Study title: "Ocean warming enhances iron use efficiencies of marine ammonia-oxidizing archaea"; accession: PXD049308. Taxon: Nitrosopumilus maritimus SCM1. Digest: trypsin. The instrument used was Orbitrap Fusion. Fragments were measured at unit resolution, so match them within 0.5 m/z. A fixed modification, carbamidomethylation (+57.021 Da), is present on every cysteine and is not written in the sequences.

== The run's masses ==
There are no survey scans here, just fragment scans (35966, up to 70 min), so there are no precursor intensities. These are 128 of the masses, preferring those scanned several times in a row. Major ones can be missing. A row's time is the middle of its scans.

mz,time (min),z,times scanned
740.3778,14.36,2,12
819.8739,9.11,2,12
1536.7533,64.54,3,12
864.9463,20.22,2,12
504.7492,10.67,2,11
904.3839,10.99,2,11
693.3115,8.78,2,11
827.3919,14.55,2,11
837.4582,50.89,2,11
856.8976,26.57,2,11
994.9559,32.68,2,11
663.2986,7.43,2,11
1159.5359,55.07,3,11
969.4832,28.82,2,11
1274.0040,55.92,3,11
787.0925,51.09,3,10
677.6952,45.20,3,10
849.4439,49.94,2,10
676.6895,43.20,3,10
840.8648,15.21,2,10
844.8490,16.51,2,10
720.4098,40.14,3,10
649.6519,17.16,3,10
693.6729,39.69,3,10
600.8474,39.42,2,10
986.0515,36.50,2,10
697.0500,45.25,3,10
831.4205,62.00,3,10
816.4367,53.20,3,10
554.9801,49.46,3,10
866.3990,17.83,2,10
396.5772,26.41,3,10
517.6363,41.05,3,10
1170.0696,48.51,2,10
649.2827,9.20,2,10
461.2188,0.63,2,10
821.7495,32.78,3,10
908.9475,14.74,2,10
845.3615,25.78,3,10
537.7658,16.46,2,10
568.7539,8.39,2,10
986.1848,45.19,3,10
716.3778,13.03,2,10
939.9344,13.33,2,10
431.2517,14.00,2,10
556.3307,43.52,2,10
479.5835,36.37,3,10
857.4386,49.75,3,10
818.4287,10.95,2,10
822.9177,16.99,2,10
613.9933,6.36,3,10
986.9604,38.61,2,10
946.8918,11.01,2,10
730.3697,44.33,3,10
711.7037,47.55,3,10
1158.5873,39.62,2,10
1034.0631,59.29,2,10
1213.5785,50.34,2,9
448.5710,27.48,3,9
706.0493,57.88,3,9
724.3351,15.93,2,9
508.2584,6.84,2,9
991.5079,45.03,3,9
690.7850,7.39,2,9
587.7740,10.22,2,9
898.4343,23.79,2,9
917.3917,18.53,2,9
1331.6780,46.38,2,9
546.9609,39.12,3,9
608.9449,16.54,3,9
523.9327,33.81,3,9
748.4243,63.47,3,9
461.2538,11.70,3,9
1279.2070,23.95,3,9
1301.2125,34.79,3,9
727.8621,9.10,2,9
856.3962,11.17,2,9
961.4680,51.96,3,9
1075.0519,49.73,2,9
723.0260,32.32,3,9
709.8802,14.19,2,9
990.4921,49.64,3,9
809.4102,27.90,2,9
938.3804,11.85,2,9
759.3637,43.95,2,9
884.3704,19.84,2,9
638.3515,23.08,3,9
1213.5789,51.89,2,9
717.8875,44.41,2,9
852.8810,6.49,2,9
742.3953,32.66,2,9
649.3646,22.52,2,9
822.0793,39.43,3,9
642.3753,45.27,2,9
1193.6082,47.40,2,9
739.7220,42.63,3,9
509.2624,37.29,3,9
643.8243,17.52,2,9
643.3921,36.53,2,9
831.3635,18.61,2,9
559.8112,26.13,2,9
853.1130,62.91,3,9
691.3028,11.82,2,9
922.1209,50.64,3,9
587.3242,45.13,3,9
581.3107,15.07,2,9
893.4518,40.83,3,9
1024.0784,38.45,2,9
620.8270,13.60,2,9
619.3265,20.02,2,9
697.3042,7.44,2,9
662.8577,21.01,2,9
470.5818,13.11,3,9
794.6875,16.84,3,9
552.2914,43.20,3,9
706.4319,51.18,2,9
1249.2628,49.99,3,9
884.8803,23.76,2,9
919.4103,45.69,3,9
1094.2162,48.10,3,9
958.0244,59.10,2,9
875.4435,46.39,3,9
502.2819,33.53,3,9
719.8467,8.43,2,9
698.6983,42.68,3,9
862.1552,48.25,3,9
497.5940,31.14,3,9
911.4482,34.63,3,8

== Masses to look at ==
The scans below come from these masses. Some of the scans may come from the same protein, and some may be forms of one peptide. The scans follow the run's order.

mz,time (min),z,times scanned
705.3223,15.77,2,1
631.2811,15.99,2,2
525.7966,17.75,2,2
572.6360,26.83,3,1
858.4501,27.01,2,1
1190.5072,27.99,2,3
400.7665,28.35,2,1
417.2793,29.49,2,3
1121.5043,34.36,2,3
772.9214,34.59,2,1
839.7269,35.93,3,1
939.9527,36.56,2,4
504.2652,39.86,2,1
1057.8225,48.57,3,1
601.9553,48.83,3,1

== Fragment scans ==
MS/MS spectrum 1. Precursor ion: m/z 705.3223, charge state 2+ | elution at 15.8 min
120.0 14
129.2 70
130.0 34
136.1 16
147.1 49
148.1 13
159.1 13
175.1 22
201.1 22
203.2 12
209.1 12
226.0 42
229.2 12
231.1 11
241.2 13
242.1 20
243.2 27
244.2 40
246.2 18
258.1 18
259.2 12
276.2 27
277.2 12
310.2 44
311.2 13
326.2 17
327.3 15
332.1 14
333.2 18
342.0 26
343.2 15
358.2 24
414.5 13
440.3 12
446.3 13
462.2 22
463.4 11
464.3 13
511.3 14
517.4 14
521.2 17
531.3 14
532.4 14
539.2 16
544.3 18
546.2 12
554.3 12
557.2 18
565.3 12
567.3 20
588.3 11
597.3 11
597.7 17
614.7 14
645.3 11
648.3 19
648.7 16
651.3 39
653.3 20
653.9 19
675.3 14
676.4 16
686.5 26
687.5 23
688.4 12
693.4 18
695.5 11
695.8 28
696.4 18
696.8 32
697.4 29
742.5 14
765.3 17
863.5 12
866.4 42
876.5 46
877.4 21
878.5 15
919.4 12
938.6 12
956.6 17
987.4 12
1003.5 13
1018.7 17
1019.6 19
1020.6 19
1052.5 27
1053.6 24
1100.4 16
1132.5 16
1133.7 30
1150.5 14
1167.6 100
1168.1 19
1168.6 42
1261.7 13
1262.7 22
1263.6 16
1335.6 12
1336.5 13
Peaks accounted for: y1-18 at 129.2 | imm Y at 136.1 | y1 at 147.1 | imm W at 159.1 | b2-17 at 226.0 | b2 at 243.2 | y2 at 310.2 | y5^2 at 326.2 | b3 at 358.2 | b4 at 544.3 | y4 at 554.3 | b5 at 645.3 | y10^2 at 648.3 | y5 at 651.3 | p-18^2 at 696.4 | y6 at 765.3 | y7 at 866.4 | y8 at 1052.5 | b9 at 1100.4 | y9-17 at 1150.5 | y9 at 1167.6
Putative IDs:
- NKDWTNPEDYK | almost certain, 99%

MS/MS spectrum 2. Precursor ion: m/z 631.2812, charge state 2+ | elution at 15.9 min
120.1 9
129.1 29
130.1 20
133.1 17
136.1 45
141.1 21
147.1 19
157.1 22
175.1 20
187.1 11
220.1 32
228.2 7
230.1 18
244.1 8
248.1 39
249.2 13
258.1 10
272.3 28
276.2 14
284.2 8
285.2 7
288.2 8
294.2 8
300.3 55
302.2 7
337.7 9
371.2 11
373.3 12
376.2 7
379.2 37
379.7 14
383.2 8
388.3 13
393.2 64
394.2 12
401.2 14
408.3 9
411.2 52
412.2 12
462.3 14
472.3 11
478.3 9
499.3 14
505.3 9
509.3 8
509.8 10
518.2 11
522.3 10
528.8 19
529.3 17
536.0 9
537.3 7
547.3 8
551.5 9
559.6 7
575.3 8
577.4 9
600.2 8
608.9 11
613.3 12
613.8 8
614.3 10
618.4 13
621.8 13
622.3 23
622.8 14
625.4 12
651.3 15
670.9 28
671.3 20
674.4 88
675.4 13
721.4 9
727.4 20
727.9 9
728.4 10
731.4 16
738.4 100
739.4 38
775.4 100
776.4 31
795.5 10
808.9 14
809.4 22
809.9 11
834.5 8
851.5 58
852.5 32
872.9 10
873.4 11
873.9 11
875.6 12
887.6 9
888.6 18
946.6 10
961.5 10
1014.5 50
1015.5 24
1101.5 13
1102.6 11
Peaks accounted for: imm F at 120.1 | a1 at 133.1 | imm Y at 136.1 | y1 at 147.1 | a2 at 220.1 | b2-18 at 230.1 | b2 at 248.1 | y2-18 at 276.2 | y2 at 294.2 | a3 at 383.2 | b3-18 at 393.2 | b3-18+i at 394.2 | y3 at 408.3 | b3 at 411.2 | b3+i at 412.2 | y4-17 at 505.3 | y4 at 522.3 | y9^2 at 551.5 | p-18^2 at 622.3 | y5 at 651.3 | y6-17 at 721.4 | y6 at 738.4 | y6+i at 739.4 | y7-17 at 834.5 | y7 at 851.5 | y7+i at 852.5 | y8 at 1014.5 | y8+i at 1015.5 | y9 at 1101.5 | y9+i at 1102.6
Putative IDs:
- CSYISENNFK | almost certain, 99%

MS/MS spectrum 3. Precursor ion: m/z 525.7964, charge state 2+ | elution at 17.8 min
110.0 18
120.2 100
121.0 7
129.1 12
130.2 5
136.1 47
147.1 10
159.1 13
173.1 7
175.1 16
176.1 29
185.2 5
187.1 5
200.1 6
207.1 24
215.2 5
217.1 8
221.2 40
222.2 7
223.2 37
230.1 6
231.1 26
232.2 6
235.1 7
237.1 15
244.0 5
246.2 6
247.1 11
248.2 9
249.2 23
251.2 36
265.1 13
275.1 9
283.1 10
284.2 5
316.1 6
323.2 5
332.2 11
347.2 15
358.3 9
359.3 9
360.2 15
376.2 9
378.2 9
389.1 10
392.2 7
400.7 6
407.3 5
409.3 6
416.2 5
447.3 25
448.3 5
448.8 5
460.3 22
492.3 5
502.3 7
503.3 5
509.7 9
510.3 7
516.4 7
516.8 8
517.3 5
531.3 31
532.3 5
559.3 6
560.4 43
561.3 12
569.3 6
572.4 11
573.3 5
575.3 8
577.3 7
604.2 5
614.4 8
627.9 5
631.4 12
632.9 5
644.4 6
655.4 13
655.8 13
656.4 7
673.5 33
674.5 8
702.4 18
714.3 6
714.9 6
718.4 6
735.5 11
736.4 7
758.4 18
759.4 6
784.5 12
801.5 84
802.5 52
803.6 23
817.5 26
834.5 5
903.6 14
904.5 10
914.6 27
Peaks accounted for: y1-18 at 129.1 | y1 at 147.1 | a2 at 221.2 | b2-18 or y2-17 at 231.1 | y2 at 248.2 | b2 at 249.2 | y3-18 at 358.3 | y3-17 at 359.3 | b3-18 at 360.2 | y3 at 376.2 | b3 at 378.2 | y4 at 447.3 | y4+i at 448.3 | y5 at 560.4 | y5+i at 561.3 | y6 at 673.5 | y6+i at 674.5 | y7-18 at 784.5 | y7 at 802.5 | y8 at 903.6
Putative IDs:
- FTEILAQTK | almost certain, 99%

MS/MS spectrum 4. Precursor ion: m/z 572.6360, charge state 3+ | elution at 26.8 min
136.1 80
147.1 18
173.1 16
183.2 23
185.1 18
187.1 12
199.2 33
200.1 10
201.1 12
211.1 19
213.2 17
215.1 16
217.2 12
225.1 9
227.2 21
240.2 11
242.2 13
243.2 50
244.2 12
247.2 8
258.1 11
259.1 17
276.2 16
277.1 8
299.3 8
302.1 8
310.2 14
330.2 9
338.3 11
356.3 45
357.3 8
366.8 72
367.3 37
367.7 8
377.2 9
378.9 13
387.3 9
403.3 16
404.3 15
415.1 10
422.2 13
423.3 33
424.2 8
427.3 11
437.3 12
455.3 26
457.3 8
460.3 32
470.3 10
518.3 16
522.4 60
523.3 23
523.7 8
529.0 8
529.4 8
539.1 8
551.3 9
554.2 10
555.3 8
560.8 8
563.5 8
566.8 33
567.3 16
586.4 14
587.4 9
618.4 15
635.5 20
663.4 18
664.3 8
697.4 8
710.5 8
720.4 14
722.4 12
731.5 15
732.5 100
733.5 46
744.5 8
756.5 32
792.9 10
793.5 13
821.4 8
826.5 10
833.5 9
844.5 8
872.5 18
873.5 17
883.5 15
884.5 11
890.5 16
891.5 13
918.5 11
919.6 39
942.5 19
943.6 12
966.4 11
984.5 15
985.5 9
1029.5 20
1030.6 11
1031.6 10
Peaks accounted for: imm Y at 136.1 | y1 at 147.1 | b2 at 242.2 | y2 at 276.2 | y6^2 at 366.8 | y3 at 423.3 | y3+i at 424.2 | y4 at 522.4 | y4+i at 523.3 | p-18^3 at 566.8 | y5-17 at 618.4 | y5 at 635.5 | b5 at 663.4 | y6 at 732.5 | y6+i at 733.5 | b6 at 826.5 | y7 at 833.5 | b7 at 883.5 | b7+i at 884.5 | y8 at 890.5 | b8 at 984.5 | b8+i at 985.5
Putative IDs:
- IKEEYYGTPIVFEK | almost certain, 99%

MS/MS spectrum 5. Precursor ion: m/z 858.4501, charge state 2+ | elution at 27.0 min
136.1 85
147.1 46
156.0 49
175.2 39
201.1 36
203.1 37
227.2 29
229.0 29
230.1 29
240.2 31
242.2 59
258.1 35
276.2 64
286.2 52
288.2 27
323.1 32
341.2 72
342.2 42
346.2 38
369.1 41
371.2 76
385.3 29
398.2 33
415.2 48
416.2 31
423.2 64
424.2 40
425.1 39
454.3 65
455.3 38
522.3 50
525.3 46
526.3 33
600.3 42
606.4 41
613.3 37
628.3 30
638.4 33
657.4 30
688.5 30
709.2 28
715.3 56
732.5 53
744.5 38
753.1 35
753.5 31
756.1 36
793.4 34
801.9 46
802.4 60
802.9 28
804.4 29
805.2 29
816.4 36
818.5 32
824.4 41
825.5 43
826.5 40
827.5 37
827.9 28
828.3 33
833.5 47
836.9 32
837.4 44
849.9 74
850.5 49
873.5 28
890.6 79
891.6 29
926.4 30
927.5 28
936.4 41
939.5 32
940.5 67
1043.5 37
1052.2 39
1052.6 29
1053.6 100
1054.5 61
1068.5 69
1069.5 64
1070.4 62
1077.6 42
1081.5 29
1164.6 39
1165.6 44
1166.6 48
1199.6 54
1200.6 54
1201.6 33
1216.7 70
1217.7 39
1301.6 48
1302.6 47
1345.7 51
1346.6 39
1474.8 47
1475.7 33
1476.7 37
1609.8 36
The same neutral mass as scan 4, at another charge and at about the same time. Shared peaks include scan 4's b2, y1, y2, y3, y4, y6, y7 and y8.
Peaks accounted for: imm Y at 136.1 | y1 at 147.1 | b2 at 242.2 | y2 at 276.2 | b3 at 371.2 | y3 at 423.2 | y4 at 522.3 | y6 at 732.5 | y13^2 at 801.9 | y7 at 833.5 | y8-17 at 873.5 | y8 at 890.6 | y8+i at 891.6 | y9 at 1053.6 | y9+i at 1054.5 | b9 at 1081.5 | y10 at 1216.7 | y10+i at 1217.7 | y11 at 1345.7 | y11+i at 1346.6 | y12 at 1474.8 | y12+i at 1475.7
Putative IDs:
- IKEEYYGTPIVFEK | almost certain, 99%

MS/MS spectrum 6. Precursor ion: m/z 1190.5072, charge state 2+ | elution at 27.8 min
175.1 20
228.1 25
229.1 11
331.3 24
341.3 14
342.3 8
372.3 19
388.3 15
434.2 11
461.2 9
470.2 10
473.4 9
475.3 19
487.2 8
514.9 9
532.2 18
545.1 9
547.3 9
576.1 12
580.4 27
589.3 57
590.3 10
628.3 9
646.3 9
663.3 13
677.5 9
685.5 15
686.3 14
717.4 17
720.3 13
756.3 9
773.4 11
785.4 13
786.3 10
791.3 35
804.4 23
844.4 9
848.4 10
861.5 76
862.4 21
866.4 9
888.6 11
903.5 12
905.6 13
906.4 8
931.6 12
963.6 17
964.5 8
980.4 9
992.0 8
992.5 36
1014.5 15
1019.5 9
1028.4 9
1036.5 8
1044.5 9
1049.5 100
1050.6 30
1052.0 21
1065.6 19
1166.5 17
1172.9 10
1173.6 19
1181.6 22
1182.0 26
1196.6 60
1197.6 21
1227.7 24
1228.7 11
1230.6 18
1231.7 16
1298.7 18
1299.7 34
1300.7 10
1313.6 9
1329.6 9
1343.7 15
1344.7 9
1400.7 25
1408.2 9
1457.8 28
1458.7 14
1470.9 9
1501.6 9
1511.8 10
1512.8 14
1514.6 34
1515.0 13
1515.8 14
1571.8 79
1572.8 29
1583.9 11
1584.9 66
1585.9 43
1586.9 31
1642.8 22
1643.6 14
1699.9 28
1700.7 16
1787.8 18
Peaks accounted for: y1 at 175.1 | y3 at 331.3 | y4 at 388.3 | b6-18 at 461.2 | y5 at 475.3 | y6 at 532.2 | y7 at 589.3 | y7+i at 590.3 | b8-18 or y14-18^2 at 663.3 | y8 at 717.4 | b9-18 at 720.3 | b10-18 at 791.3 | y9 at 804.4 | b11-18 at 848.4 | y10 at 861.5 | y10+i at 862.4 | b11 at 866.4 | b13 at 980.4 | y11 at 992.5 | b14-18 at 1019.5 | y12 at 1049.5 | y12+i at 1050.6 | y25^2 at 1052.0 | b15-18 at 1166.5 | p-18^2 at 1181.6 | y13 at 1196.6 | y13+i at 1197.6 | b16-18 at 1313.6 | y14 at 1343.7 | y14+i at 1344.7 | y15 at 1400.7 | y16 at 1457.8 | y16+i at 1458.7 | b18-18 at 1501.6 | y17 at 1514.6 | y18 at 1571.8 | y18+i at 1572.8 | y19 at 1642.8 | y20 at 1699.9 | y20+i at 1700.7
Putative IDs:
- GGYGGSDSGAGGGGFFGMGSQGGSGGVR | almost certain, 99%

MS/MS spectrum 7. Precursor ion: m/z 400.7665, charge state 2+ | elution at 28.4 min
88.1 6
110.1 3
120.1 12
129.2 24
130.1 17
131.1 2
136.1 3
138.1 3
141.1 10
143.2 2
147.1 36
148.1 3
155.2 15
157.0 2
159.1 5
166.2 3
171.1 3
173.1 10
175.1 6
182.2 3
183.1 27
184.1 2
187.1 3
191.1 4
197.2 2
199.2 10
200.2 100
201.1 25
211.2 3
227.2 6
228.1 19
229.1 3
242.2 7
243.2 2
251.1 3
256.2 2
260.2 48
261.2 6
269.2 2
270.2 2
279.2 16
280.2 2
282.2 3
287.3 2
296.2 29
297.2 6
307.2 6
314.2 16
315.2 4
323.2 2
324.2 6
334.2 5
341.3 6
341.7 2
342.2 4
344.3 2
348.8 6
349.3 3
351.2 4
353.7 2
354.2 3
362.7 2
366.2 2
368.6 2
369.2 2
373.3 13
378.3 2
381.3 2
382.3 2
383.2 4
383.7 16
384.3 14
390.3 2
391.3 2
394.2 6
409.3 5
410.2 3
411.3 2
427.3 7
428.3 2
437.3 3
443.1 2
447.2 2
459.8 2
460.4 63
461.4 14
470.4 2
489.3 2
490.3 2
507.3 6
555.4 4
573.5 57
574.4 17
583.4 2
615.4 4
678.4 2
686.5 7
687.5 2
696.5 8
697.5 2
Peaks accounted for: y1-18 at 129.2 | y1 at 147.1 | a2 at 200.2 | b2-17 at 211.2 | b2 at 228.1 | y2-18 at 242.2 | y2 at 260.2 | b3-18 at 323.2 | b3-17 at 324.2 | b3 at 341.3 | y3 at 373.3 | y4 at 460.4 | y4+i at 461.4 | y5-18 at 555.4 | y5 at 573.5 | y5+i at 574.4 | y6 at 686.5 | y6+i at 687.5
Putative IDs:
- NLISIIK | almost certain, 99%

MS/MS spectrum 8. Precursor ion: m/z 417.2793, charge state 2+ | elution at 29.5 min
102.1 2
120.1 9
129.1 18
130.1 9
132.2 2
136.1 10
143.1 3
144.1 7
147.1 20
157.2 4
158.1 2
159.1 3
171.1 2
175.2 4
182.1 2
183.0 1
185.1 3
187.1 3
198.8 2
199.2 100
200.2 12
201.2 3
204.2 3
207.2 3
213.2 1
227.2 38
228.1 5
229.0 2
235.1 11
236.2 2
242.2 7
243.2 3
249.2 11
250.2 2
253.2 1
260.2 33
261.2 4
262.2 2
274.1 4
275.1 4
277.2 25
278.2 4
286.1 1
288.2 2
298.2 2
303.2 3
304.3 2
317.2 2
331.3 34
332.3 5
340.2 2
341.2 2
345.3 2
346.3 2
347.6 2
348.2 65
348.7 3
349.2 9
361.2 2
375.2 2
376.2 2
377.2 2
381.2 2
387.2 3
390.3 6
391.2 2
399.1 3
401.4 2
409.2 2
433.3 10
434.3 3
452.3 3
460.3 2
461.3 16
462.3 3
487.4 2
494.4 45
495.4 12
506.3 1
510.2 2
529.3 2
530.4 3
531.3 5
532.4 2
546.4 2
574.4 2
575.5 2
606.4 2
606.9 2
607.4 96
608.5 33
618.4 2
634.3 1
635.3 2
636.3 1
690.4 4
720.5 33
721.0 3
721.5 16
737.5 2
Peaks accounted for: y1-18 at 129.1 | imm Y at 136.1 | y1 at 147.1 | a2 at 199.2 | b2 at 227.2 | y2-18 at 242.2 | y2 at 260.2 | y3 at 331.3 | y4 at 494.4 | y4+i at 495.4 | b5 at 574.4 | y5 at 607.4 | y5+i at 608.5 | y6 at 720.5
Putative IDs:
- LLIYALK | almost certain, 99%

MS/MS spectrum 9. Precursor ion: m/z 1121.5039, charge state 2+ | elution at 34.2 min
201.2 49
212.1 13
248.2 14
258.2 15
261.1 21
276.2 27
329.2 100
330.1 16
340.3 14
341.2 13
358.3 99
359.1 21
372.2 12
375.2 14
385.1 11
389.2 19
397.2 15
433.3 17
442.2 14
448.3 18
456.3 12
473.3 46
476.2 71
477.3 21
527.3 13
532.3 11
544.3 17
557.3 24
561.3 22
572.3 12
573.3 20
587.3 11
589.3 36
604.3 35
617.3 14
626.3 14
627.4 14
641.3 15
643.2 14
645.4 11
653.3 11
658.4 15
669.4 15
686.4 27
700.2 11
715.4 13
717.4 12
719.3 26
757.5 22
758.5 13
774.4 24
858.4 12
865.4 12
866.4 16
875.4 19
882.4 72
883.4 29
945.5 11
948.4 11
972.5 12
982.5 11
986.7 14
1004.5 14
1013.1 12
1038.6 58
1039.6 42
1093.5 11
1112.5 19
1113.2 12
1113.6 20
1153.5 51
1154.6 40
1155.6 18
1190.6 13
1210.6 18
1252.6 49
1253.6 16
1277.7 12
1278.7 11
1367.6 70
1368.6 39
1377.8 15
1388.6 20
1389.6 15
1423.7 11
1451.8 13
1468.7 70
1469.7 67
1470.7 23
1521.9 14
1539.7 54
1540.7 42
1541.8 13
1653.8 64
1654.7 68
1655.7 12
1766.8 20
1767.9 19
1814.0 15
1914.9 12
Peaks accounted for: b2 at 201.2 | y2 at 261.1 | b3 at 329.2 | y3-18 at 340.3 | y3 at 358.3 | y3+i at 359.1 | a4 at 448.3 | y4-17 at 456.3 | y4 at 473.3 | b4 at 476.2 | b4+i at 477.3 | a5 at 561.3 | b5-17 at 572.3 | y5-17 at 587.3 | b5 at 589.3 | y5 at 604.3 | b6-17 at 686.4 | y6 at 719.3 | b7-17 at 757.5 | b7-17+i at 758.5 | b7 at 774.4 | b8-17 at 858.4 | b8 at 875.4 | y7 at 882.4 | y7+i at 883.4 | b9-18 at 972.5 | y9 at 1038.6 | y9+i at 1039.6 | p-18^2 at 1112.5 | y10 at 1153.5 | y10+i at 1154.6 | y11 at 1252.6 | y11+i at 1253.6 | y12 at 1367.6 | y12+i at 1368.6 | y13 at 1468.7 | y13+i at 1469.7 | y14 at 1539.7 | y14+i at 1540.7 | y15 at 1653.8 | y15+i at 1654.7 | y16 at 1766.8 | y16+i at 1767.9
Putative IDs:
- AEQFLNATDVDGVYDMDPNK | almost certain, 99%

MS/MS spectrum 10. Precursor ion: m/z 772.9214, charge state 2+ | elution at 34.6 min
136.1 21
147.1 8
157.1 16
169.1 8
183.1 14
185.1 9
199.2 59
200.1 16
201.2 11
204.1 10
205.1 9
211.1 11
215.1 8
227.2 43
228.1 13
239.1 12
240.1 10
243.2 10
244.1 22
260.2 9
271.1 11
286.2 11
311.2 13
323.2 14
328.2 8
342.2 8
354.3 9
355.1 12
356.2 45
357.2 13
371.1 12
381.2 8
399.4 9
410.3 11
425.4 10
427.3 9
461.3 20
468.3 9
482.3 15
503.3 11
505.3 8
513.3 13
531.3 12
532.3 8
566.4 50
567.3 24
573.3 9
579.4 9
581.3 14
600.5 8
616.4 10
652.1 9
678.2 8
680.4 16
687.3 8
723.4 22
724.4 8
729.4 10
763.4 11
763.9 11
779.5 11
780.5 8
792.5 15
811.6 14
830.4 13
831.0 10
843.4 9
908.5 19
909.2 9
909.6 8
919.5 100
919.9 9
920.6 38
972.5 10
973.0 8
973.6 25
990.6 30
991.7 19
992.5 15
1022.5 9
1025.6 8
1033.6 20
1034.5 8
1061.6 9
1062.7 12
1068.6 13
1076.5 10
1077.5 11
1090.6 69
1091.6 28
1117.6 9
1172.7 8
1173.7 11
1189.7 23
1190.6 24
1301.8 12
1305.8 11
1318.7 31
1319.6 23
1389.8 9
Peaks accounted for: y1 at 147.1 | a2 at 199.2 | b2 at 227.2 | b3 at 356.2 | b3+i at 357.2 | a4 at 427.3 | y4 at 461.3 | y6 or b7 at 723.4 | p-18^2 at 763.9 | y8 at 919.5 | y9 at 1033.6 | y9+i at 1034.5 | y10 at 1090.6 | y10+i at 1091.6 | y11-17 at 1172.7 | y11 at 1189.7 | y12 at 1318.7 | y12+i at 1319.6
Putative IDs:
- IIEVGNPVFDNLSK | almost certain, 98%

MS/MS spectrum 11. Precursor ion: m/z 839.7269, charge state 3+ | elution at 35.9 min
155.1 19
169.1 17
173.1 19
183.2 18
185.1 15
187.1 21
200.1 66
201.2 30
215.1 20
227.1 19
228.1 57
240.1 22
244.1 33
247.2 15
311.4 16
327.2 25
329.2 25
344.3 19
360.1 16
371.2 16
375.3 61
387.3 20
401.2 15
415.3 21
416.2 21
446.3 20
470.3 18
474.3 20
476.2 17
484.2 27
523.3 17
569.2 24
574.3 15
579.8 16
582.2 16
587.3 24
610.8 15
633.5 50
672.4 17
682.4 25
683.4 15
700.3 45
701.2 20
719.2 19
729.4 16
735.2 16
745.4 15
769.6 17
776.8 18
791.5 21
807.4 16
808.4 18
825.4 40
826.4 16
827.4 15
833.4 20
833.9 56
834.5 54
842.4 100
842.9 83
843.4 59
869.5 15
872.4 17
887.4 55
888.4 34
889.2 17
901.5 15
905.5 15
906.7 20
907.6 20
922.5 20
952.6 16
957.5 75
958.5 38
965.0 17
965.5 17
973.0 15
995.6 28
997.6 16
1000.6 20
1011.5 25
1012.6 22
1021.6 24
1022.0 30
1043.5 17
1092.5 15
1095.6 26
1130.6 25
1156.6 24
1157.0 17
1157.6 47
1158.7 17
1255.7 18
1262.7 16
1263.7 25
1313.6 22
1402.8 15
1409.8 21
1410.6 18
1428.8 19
Against scan 9, this peptide measures about 275.17 Da heavier. Recurring here: scan 9's b3 and b4. Shifted by that mass: scan 9's y3 to 633.5 (y5 here), y7 to 1157.6 (y9 here), y9 to 1313.6 (y11 here), y10 to 1428.8 (y12 here).
Peaks accounted for: a2 at 173.1 | b2-18 at 183.2 | b3 at 329.2 | b4 at 476.2 | y5 at 633.5 | p-18^3 at 833.9 | y15^2 at 872.4 | y17^2 at 965.0 | y18^2 at 1021.6 | y9 at 1157.6 | y9+i at 1158.7 | y11 at 1313.6 | y12 at 1428.8
Putative IDs:
- AEQFLNATDVDGVYDMDPNKFK | highly likely, 90%

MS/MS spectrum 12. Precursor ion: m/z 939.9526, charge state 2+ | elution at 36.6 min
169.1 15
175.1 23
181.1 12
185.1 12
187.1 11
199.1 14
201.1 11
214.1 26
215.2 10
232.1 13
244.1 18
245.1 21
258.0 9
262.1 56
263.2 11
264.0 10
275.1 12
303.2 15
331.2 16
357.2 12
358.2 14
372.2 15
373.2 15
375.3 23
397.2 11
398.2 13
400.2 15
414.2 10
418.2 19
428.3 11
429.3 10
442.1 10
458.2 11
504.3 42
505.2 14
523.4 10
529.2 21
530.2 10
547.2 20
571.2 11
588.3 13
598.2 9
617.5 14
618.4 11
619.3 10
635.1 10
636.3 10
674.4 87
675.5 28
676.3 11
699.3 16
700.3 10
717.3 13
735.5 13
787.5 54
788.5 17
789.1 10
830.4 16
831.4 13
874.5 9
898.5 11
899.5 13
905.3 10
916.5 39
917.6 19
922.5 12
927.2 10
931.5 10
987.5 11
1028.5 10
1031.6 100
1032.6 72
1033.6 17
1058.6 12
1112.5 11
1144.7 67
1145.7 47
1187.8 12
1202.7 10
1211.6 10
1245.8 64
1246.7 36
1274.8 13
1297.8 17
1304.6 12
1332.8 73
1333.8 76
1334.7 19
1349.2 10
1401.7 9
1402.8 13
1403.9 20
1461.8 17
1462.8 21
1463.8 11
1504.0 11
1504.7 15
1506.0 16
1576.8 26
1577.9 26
Peaks accounted for: b2 or y1 at 175.1 | b3-18 at 214.1 | b3 at 232.1 | y2-18 at 244.1 | y2 at 262.1 | a4 at 275.1 | b4 at 303.2 | y3-17 at 358.2 | y3 at 375.3 | b5-18 at 400.2 | b5 at 418.2 | y4 at 504.3 | y4+i at 505.2 | b6-18 at 529.2 | b6-18+i at 530.2 | b6 at 547.2 | y5 at 617.5 | y6 at 674.4 | y6+i at 675.5 | b8-18 at 717.3 | b8 at 735.5 | y7 at 787.5 | y7+i at 788.5 | y14^2 at 789.1 | b9-18 at 830.4 | y8-18 at 898.5 | y8-17 at 899.5 | y8 at 916.5 | y8+i at 917.6 | y9 at 1031.6 | y9+i at 1032.6 | y10 at 1144.7 | y10+i at 1145.7 | y11 at 1245.8 | y11+i at 1246.7 | y12 at 1332.8 | y12+i at 1333.8 | y13 at 1461.8 | b15 at 1504.7 | y14 at 1576.8 | y14+i at 1577.9
Putative IDs:
- SSGADESTLDELGIEISR | almost certain, 99%

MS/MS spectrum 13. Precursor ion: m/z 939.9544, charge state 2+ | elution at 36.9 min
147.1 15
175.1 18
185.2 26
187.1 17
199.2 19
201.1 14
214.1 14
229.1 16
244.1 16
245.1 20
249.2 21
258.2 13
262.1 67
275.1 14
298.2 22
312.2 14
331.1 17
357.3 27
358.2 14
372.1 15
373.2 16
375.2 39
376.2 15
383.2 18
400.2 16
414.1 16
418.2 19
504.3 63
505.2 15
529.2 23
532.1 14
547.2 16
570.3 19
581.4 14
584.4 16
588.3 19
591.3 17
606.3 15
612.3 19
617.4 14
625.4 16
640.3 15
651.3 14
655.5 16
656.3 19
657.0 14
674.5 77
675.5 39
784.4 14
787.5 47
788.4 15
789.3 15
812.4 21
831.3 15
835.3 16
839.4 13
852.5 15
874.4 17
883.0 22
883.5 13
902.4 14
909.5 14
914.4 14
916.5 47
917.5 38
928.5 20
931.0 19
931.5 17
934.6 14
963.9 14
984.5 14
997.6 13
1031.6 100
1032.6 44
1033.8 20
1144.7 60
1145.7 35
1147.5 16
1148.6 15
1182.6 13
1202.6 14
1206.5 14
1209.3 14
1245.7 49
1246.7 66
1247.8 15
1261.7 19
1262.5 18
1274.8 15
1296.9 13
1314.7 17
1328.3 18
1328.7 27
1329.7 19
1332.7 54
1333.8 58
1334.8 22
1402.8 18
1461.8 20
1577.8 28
Same precursor as scan 12 and at about the same time. Recurring here: that scan's y6, y7, y8, y9, y10, y11, y12 and y13.
Peaks accounted for: a2 at 147.1 | b2 or y1 at 175.1 | b3-18 at 214.1 | y2 at 262.1 | a4 at 275.1 | y3-18 at 357.3 | y3 at 375.2 | b5-18 at 400.2 | b5 at 418.2 | y4 at 504.3 | y4+i at 505.2 | b6-18 at 529.2 | b6 at 547.2 | a7 at 606.3 | y5 at 617.4 | y6 at 674.5 | y6+i at 675.5 | y7 at 787.5 | y7+i at 788.4 | y8 at 916.5 | p-18^2 at 931.0 | y9 at 1031.6 | y9+i at 1032.6 | y10 at 1144.7 | y10+i at 1145.7 | y11 at 1245.7 | y12-18 at 1314.7 | y12 at 1332.7 | y13 at 1461.8
Putative IDs:
- SSGADESTLDELGIEISR | almost certain, 99%

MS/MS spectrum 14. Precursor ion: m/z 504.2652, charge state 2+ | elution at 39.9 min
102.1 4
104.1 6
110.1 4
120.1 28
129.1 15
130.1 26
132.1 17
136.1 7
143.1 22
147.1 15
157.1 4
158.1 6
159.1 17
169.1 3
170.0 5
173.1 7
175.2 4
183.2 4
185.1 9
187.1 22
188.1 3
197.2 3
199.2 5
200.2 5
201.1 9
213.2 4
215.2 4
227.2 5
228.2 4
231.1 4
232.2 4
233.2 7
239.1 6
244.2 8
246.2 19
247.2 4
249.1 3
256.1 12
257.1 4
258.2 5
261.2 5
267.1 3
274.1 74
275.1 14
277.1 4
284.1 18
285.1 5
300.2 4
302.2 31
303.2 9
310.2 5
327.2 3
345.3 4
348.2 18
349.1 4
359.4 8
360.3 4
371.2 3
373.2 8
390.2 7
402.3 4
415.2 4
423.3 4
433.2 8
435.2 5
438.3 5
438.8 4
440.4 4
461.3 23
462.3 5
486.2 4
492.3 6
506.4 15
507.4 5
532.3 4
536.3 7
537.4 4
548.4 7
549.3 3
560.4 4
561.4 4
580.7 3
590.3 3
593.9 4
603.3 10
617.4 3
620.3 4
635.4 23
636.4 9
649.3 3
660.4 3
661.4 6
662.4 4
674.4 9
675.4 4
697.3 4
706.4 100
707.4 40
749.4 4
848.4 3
Peaks accounted for: imm F at 120.1 | y1-18 at 129.1 | y1-17 at 130.1 | y1 at 147.1 | imm W at 159.1 | y2 at 246.2 | a2 at 274.1 | b2-18 at 284.1 | b2 at 302.2 | y3 at 359.4 | b3 at 373.2 | y4 at 506.4 | y4+i at 507.4 | y5-18 at 617.4 | y5 at 635.4 | y5+i at 636.4 | b5 at 649.3 | y6 at 706.4 | y6+i at 707.4
Putative IDs:
- DWAEFLVK | almost certain, 99%

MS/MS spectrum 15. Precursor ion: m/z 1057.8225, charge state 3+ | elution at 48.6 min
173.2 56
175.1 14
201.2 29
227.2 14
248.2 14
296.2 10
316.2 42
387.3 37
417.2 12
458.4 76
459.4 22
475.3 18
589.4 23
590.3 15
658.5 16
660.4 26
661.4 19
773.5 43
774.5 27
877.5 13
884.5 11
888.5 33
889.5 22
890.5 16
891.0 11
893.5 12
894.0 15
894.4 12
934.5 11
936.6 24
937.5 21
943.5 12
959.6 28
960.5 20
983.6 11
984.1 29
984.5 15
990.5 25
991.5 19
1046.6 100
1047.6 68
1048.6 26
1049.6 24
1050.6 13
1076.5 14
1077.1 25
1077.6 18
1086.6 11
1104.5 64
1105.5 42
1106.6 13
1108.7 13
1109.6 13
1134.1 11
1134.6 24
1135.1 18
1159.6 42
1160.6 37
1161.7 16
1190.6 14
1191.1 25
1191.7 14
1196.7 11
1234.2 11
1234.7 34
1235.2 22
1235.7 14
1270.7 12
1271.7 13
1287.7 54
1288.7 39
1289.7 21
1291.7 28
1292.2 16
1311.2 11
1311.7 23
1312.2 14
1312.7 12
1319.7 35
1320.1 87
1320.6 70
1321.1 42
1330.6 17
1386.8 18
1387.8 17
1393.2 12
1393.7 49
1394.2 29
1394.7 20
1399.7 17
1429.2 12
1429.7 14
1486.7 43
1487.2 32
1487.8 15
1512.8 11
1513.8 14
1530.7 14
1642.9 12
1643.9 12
Peaks accounted for: y2 at 248.2 | y7^2 at 387.3 | y4 at 458.4 | y4+i at 459.4 | y6 at 658.5 | y7 at 773.5 | y7+i at 774.5 | b7 at 877.5 | y8 at 936.6 | b8 at 990.5 | b8+i at 991.5 | a9 at 1076.5 | b9-18 at 1086.6 | b9 at 1104.5 | b9+i at 1105.5 | b20-18^2 at 1191.1 | y10 at 1196.7 | y11 at 1311.7 | b11 at 1330.6 | b12-18 at 1399.7 | y13 at 1512.8 | b13 at 1530.7
Putative IDs:
- HTSDFECINPESLENSDFLYDSLPITK | almost certain, 99%

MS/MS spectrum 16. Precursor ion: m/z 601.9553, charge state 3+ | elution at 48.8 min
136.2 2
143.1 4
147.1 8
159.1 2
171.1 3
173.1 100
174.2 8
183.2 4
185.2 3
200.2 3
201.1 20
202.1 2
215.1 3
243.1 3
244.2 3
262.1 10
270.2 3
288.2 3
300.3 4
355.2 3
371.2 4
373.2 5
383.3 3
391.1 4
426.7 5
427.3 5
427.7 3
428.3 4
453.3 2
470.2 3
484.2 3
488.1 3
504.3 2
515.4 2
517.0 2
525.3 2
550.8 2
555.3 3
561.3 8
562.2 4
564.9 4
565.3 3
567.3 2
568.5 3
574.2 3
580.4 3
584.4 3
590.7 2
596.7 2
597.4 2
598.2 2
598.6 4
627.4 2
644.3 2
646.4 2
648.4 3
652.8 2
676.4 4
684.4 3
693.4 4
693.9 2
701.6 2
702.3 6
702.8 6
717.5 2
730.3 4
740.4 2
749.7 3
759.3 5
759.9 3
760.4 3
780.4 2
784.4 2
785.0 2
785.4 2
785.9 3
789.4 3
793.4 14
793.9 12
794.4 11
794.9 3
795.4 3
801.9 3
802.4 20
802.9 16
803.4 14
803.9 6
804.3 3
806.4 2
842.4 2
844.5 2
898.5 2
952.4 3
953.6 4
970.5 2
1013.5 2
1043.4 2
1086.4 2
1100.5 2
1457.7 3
Peaks accounted for: no assignments
Putative IDs: no reliable match

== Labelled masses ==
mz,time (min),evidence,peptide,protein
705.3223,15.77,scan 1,NKDWTNPEDYK,Uncharacterized protein (A9A4C4)
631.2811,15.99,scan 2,CSYISENNFK,UDP-N-acetylglucosamine 2-epimerase domain-containing protein (A9A1R8)
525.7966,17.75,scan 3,FTEILAQTK,Uncharacterized protein (A9A4C4)
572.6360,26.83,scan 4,IKEEYYGTPIVFEK,UDP-N-acetylglucosamine 2-epimerase domain-containing protein (A9A1R8)
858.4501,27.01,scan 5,IKEEYYGTPIVFEK,UDP-N-acetylglucosamine 2-epimerase domain-containing protein (A9A1R8)
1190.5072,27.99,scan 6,GGYGGSDSGAGGGGFFGMGSQGGSGGVR,Uncharacterized protein (A9A4C3)
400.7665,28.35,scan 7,NLISIIK,UDP-N-acetylglucosamine 2-epimerase domain-containing protein (A9A1R8)
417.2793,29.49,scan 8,LLIYALK,pyrH
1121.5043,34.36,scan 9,AEQFLNATDVDGVYDMDPNK,pyrH
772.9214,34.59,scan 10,IIEVGNPVFDNLSK,UDP-N-acetylglucosamine 2-epimerase domain-containing protein (A9A1R8)
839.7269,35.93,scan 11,AEQFLNATDVDGVYDMDPNKFK,pyrH
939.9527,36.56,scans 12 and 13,SSGADESTLDELGIEISR,pyrH
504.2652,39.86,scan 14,DWAEFLVK,pyrH
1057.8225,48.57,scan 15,HTSDFECINPESLENSDFLYDSLPITK,UDP-N-acetylglucosamine 2-epimerase domain-containing protein (A9A1R8)
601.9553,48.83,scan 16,unknown,-

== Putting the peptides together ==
- Scans 1 and 3: 2 peptides of Uncharacterized protein (Nmar_0717, A9A4C4). These scans cover residues 27-37 and 70-78 of its 103 residues.
- Scans 2, 4, 5, 7, 10 and 15: 5 peptides of UDP-N-acetylglucosamine 2-epimerase domain-containing protein (Nmar_0139, A9A1R8). These scans cover residues 127-133, 135-161, 252-261, 408-421 and 535-548 of its 605 residues.
- Scans 8, 9, 11, 12, 13 and 14: 5 peptides of Uridylate kinase (pyrH, A9A2S4). These scans cover residues 24-31, 57-74, 79-85 and 133-154 of its 227 residues.